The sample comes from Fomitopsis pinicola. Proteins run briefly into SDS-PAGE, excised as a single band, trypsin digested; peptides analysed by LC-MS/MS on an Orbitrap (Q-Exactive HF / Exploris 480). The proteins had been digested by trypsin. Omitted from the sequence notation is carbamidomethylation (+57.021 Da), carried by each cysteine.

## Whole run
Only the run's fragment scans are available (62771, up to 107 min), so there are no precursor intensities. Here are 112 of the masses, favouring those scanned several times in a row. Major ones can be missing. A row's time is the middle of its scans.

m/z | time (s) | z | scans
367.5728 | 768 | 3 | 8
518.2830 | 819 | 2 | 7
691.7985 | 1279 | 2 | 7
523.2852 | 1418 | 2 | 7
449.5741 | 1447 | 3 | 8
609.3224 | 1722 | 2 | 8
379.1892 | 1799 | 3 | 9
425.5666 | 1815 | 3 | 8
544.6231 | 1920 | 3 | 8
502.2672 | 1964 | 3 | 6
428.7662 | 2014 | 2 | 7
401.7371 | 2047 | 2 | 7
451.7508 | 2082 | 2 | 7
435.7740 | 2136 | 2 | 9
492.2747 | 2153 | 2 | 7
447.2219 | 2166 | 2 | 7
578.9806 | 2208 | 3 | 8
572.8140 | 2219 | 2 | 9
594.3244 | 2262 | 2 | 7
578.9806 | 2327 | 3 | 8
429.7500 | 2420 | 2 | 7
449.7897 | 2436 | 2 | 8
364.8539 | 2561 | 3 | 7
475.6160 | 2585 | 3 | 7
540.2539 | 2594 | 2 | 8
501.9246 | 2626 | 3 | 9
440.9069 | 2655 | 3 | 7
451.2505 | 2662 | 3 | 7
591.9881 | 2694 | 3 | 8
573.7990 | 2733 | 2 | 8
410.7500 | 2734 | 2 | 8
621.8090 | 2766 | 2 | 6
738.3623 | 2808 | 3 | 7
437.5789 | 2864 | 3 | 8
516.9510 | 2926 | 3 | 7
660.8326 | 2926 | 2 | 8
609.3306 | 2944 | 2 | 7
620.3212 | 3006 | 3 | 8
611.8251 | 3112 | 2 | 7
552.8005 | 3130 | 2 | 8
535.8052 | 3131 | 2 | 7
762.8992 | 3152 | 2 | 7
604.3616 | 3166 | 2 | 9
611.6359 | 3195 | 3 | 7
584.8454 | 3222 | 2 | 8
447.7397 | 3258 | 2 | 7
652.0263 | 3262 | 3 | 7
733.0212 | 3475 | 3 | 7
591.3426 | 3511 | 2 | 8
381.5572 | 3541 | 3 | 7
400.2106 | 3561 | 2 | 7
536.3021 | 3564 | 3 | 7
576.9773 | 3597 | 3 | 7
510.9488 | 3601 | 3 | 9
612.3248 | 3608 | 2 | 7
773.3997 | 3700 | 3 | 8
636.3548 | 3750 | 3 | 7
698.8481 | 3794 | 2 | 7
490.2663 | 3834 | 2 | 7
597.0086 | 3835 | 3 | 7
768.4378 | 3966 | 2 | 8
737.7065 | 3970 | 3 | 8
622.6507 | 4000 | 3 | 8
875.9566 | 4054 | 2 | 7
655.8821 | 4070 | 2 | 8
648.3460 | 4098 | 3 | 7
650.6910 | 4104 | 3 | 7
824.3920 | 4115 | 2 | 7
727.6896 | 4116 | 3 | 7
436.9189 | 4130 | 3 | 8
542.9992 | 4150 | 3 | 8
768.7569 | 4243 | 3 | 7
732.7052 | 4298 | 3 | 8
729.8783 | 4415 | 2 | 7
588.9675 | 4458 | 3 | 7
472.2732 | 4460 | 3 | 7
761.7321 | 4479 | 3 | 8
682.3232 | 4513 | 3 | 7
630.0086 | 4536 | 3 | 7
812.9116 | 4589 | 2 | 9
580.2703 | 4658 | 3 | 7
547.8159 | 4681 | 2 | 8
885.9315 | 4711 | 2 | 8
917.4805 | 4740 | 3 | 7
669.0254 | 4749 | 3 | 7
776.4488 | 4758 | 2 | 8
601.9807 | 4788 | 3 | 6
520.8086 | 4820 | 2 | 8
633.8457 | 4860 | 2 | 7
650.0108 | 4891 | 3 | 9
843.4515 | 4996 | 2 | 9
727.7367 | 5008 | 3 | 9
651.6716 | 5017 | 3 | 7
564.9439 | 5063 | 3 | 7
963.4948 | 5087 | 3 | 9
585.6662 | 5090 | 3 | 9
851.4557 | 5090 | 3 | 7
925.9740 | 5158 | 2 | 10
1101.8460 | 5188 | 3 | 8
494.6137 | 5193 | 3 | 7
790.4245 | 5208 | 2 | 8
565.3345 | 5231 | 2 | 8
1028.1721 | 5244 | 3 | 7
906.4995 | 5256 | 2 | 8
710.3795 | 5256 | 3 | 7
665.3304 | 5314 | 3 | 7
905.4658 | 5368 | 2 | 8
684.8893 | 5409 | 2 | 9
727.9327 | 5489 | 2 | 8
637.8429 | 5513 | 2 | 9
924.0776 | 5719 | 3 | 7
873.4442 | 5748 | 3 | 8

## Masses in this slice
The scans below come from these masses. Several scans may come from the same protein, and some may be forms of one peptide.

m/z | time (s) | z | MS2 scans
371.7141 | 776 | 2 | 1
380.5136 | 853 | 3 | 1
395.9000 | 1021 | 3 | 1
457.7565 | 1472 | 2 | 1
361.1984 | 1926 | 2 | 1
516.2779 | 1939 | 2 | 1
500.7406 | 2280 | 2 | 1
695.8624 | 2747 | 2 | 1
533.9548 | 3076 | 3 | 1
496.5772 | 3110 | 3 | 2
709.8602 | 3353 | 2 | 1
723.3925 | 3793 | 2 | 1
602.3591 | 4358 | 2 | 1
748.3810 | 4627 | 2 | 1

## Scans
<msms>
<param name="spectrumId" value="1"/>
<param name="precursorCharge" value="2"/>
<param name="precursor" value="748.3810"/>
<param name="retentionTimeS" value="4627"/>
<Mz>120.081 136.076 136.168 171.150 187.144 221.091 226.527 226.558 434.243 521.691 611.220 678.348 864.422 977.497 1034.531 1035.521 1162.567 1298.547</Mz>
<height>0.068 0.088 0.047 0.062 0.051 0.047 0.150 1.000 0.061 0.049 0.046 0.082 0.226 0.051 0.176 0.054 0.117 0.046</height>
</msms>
Plausible peptides: {"YGLGAGIWTSDLSR": "90%"}
Protein: Aldehyde dehydrogenase domain-containing protein (FOMPIDRAFT_127176, S8EEX1, Fomitopsis schrenkii)
Matched peaks:
  136.08 immonium Y
  221.09 b2
  678.35 y6
  864.42 y7
  977.50 y8
  1034.53 y9
  1162.57 y11

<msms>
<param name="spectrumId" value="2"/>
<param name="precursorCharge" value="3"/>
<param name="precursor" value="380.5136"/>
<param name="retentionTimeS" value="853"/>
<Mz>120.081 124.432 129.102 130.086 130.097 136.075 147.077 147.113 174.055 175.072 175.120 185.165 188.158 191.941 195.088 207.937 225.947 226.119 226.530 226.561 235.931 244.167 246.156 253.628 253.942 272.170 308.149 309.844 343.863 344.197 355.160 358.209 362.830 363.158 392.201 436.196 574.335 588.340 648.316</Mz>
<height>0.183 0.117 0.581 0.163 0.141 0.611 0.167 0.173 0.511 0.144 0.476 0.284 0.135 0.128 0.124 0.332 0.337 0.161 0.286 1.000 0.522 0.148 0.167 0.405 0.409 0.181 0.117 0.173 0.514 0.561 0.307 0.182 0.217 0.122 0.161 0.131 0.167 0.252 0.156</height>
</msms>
Plausible peptides: none found

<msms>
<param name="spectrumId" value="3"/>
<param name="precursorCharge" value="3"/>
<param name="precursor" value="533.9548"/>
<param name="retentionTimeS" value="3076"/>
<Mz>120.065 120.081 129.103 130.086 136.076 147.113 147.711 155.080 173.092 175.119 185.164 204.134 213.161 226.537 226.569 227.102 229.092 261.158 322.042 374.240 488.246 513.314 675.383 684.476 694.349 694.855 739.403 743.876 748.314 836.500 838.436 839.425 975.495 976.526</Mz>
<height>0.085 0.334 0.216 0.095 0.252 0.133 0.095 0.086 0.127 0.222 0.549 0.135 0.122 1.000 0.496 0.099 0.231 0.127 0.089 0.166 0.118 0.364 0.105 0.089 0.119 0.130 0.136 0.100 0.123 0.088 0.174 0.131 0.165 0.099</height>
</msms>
Plausible peptides: {"LVGGNLAHYTAELGGK": "99%"}
Protein: Aldehyde dehydrogenase domain-containing protein (FOMPIDRAFT_127176, S8EEX1, Fomitopsis schrenkii)
Matched peaks:
  129.10 y1-18
  130.09 y1-17
  136.08 immonium Y
  147.11 y1
  185.16 a2
  204.13 y2
  213.16 b2
  229.09 int. GGN
  261.16 y3
  374.24 y4
  488.25 y9(2+)
  694.35 y14(2+)
  694.86 y14(2+)+i
  743.88 y15(2+)
  838.44 y8
  975.50 y9

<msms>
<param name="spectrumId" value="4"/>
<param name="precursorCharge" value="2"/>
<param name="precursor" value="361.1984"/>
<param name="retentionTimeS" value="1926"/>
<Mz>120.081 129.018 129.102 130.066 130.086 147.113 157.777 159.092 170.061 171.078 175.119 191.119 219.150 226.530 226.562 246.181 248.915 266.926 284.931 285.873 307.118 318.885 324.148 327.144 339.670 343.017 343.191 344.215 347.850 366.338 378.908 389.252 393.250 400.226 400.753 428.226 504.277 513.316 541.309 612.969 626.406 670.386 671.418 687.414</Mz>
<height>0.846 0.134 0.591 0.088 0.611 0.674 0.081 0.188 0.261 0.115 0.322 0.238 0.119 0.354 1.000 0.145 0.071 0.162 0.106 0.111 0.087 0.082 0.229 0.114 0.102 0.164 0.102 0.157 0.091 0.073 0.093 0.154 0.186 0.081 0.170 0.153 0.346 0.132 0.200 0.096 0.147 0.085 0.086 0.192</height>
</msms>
Plausible peptides: unassigned

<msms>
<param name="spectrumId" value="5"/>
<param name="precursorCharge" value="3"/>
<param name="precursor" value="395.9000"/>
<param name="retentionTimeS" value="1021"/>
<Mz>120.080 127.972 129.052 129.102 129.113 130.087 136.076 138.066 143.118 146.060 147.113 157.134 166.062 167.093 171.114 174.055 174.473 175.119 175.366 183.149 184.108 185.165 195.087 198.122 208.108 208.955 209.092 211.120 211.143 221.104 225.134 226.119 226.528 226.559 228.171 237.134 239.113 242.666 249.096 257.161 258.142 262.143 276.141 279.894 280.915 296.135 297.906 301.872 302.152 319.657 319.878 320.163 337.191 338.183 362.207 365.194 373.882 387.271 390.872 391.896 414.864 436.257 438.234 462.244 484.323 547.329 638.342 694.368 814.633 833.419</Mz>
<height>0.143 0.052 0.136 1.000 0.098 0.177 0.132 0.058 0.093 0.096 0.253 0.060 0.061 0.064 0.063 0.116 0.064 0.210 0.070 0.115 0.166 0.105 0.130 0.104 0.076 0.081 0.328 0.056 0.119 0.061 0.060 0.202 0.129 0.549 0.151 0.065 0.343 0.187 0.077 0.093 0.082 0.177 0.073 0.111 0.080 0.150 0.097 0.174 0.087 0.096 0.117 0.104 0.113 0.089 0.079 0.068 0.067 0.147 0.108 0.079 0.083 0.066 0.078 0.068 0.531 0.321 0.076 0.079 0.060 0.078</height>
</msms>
Plausible peptides: {"THVLNHPLVR": "98%"}
Protein: uracil phosphoribosyltransferase (FOMPIDRAFT_1029101, S8ECW1, Fomitopsis schrenkii)
Matched peaks:
  129.11 immonium R
  175.12 y1
  211.12 a2
  221.10 b2-18
  239.11 b2
  242.67 y4(2+)
  257.16 y2-17
  338.18 b3
  387.27 y3
  484.32 y4

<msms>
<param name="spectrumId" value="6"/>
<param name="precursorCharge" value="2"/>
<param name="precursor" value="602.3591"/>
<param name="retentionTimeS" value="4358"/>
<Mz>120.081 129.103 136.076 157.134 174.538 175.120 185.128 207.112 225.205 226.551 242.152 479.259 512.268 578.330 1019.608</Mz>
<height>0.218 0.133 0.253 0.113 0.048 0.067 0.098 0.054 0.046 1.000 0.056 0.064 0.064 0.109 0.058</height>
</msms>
Plausible peptides: {"LAKALEGFQVK": "55%", "LAGASLLVFANK": "5%"}
The evidence is split between these peptides.
Matched peaks (top candidate):
  120.08 immonium F
  129.10 y1-18
  157.13 a2
  185.13 b2
  578.33 y5
  1019.61 y9

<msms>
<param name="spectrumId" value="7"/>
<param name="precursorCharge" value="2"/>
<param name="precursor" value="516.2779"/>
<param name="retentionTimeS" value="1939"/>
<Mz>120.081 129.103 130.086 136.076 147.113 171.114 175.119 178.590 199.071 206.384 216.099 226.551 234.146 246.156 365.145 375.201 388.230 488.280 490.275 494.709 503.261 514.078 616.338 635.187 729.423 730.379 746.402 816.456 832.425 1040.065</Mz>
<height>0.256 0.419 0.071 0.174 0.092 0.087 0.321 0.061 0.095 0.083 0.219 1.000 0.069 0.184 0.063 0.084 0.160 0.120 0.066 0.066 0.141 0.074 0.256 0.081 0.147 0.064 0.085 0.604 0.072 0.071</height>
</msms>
Plausible peptides: {"AGSSPVVTSAR": "90%"}
Protein: Uncharacterized protein (FOMPIDRAFT_1141357, S8EFV1, Fomitopsis schrenkii)
Matched peaks:
  175.12 y1
  216.10 b3
  246.16 y2
  729.42 y7
  816.46 y8

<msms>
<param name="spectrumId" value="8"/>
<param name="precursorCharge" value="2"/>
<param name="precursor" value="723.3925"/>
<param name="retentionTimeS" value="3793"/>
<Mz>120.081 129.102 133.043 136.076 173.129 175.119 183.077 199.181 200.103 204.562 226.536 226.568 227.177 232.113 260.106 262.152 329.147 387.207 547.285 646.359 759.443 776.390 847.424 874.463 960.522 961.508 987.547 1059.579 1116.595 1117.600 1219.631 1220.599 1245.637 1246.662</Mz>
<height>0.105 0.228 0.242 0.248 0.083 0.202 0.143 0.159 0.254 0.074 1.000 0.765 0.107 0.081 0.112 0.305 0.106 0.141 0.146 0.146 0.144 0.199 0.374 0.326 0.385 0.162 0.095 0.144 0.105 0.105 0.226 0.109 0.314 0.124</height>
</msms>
Plausible peptides: {"LLCVLASQTGLDR": "99%"}
Protein: uracil phosphoribosyltransferase (FOMPIDRAFT_1029101, S8ECW1, Fomitopsis schrenkii)
Matched peaks:
  133.04 immonium C(cam)
  175.12 y1
  199.18 a2
  227.18 b2
  387.21 b3
  776.39 y7
  847.42 y8
  960.52 y9
  1059.58 y10
  1219.63 y11

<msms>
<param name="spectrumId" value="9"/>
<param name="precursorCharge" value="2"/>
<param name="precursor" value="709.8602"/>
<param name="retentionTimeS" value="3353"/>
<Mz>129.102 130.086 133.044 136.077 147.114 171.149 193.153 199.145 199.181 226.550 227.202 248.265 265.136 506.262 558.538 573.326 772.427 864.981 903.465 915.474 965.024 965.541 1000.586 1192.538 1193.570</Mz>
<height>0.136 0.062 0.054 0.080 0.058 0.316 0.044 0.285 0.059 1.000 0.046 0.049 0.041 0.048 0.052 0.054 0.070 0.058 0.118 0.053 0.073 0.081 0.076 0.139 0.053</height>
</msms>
Plausible peptides: {"LICEMQADAIVR": "90%"}
Protein: NAD-binding protein (FOMPIDRAFT_124622, S8E8P0, Fomitopsis schrenkii)
Matched peaks:
  133.04 immonium C(cam)
  199.18 a2
  573.33 y5
  772.43 y7
  903.47 y8
  1192.54 y10

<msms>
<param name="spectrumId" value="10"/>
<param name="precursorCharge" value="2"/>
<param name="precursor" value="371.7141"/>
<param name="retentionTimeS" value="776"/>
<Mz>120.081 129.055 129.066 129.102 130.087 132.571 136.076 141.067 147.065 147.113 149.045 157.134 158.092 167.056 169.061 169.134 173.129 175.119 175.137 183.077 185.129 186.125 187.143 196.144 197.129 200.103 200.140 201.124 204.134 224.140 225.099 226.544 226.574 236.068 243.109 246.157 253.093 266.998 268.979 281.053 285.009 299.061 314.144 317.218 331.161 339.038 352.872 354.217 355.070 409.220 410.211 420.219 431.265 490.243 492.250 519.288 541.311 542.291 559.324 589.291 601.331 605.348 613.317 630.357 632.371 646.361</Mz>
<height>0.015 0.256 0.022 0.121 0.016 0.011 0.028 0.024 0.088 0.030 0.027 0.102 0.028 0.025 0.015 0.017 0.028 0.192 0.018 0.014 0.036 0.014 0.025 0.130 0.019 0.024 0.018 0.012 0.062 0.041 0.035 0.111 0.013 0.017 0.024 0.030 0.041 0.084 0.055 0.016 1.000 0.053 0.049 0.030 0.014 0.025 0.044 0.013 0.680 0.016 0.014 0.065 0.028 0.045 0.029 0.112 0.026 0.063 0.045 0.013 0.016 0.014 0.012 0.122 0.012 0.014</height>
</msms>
Plausible peptides: unassigned

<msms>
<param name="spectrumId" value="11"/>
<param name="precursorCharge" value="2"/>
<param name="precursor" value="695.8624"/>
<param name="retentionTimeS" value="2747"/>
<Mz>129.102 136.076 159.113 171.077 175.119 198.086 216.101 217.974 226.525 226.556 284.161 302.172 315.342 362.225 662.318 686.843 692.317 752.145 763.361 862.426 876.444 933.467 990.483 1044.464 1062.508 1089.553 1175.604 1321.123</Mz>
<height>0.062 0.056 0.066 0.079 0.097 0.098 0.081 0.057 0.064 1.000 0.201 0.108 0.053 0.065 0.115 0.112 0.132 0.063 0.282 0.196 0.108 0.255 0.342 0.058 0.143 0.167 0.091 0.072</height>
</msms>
Plausible peptides: {"STIVNIASAEETR": "99%"}
Protein: Aldehyde dehydrogenase domain-containing protein (FOMPIDRAFT_127176, S8EEX1, Fomitopsis schrenkii)
Matched peaks:
  171.08 b2-18
  175.12 y1
  284.16 b3-18
  302.17 b3
  692.32 y6
  763.36 y7
  876.44 y8
  990.48 y9
  1089.55 y10

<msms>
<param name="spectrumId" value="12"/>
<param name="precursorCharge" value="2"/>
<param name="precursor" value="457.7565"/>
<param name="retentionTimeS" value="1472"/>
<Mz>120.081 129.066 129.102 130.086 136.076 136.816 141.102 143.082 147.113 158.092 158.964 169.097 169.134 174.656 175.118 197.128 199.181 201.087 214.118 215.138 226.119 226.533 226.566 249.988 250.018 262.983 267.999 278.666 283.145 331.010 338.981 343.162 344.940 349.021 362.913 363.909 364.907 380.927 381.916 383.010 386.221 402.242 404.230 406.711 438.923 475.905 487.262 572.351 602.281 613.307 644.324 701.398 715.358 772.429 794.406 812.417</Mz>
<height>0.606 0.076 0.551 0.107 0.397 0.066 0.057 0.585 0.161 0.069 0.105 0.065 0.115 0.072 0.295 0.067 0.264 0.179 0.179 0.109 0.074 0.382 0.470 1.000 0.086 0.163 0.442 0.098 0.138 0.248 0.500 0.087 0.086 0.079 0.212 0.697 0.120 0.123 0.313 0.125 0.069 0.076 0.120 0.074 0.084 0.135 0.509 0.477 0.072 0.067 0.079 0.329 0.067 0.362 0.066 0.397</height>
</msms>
Plausible peptides: {"AAAELGINR": "99%"}
Protein: NAD-binding protein (FOMPIDRAFT_124622, S8E8P0, Fomitopsis schrenkii)
Matched peaks:
  143.08 b2
  158.09 y1-17
  175.12 y1
  214.12 b3
  343.16 b4
  402.24 y3
  572.35 y5
  701.40 y6
  772.43 y7

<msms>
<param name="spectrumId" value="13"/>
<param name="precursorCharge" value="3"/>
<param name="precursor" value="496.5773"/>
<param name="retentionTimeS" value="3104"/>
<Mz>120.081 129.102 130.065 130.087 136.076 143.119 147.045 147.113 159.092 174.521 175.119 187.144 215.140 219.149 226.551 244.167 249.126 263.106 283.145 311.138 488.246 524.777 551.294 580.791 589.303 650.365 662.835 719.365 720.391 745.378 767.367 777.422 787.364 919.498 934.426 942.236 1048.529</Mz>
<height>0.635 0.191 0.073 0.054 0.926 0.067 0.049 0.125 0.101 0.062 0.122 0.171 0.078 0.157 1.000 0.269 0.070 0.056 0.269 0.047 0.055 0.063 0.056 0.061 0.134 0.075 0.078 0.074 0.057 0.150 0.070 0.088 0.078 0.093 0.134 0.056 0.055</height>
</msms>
Plausible peptides: {"YFEESLGRDFPK": "99%"}
Protein: N-acetyltransferase domain-containing protein (FOMPIDRAFT_1164163, S8E7F2, Fomitopsis schrenkii)
Matched peaks:
  120.08 immonium F
  129.10 y1-18
  130.09 y1-17
  136.08 immonium Y
  147.11 y1
  244.17 y2
  263.11 int. DF
  283.15 a2
  311.14 b2
  488.25 y4-18
  524.78 y9(2+)
  580.79 y10-17(2+)
  589.30 y10(2+)
  662.84 y11(2+)
  919.50 y8
  1048.53 y9

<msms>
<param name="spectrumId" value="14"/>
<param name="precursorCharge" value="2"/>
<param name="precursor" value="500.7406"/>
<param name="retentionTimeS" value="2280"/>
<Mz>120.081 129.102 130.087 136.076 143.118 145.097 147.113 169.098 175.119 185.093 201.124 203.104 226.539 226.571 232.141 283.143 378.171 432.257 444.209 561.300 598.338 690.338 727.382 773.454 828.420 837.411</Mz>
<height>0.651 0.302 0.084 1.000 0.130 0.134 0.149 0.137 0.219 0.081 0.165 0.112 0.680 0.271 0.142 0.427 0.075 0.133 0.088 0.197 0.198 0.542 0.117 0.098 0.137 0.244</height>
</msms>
Plausible peptides: {"YFEESLGR": "99%"}
Protein: N-acetyltransferase domain-containing protein (FOMPIDRAFT_1164163, S8E7F2, Fomitopsis schrenkii)
Matched peaks:
  120.08 immonium F
  136.08 immonium Y
  175.12 y1
  201.12 int. SL
  232.14 y2
  283.14 a2
  432.26 y4
  561.30 y5
  690.34 y6
  837.41 y7

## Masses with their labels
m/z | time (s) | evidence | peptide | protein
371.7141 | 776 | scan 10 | not assigned | -
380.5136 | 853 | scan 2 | not assigned | -
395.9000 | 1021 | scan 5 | THVLNHPLVR | uracil phosphoribosyltransferase (S8ECW1)
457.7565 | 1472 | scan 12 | AAAELGINR | NAD-binding protein (S8E8P0)
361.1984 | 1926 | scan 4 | not assigned | -
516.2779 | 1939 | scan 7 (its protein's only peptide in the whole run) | AGSSPVVTSAR | Uncharacterized protein (S8EFV1) (rests on one peptide)
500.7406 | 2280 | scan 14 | YFEESLGR | N-acetyltransferase domain-containing protein (S8E7F2)
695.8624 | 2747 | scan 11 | STIVNIASAEETR | Aldehyde dehydrogenase domain-containing protein (S8EEX1)
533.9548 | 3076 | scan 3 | LVGGNLAHYTAELGGK | Aldehyde dehydrogenase domain-containing protein (S8EEX1)
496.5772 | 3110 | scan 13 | YFEESLGRDFPK | N-acetyltransferase domain-containing protein (S8E7F2)
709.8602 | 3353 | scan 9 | LICEMQADAIVR | NAD-binding protein (S8E8P0)
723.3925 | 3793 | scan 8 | LLCVLASQTGLDR | uracil phosphoribosyltransferase (S8ECW1)
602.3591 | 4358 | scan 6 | LAKALEGFQVK (uncertain) | -
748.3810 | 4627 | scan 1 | YGLGAGIWTSDLSR | Aldehyde dehydrogenase domain-containing protein (S8EEX1)

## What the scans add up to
- Scans 1, 3 and 11: 3 peptides of Aldehyde dehydrogenase domain-containing protein (FOMPIDRAFT_127176, S8EEX1, Fomitopsis schrenkii). These scans cover residues 202-217, 380-393 and 445-457 of its 474 residues.
- Scans 5 and 8: 2 peptides of uracil phosphoribosyltransferase (FOMPIDRAFT_1029101, S8ECW1, Fomitopsis schrenkii). These scans cover residues 5-14 and 159-171 of its 213 residues.
- Scans 9 and 12: 2 peptides of NAD-binding protein (FOMPIDRAFT_124622, S8E8P0, Fomitopsis schrenkii). These scans cover residues 99-107 and 149-160 of its 279 residues.
- Scans 13 and 14: 2 peptides of N-acetyltransferase domain-containing protein (FOMPIDRAFT_1164163, S8E7F2, Fomitopsis schrenkii). These scans cover residues 98-109 of its 205 residues.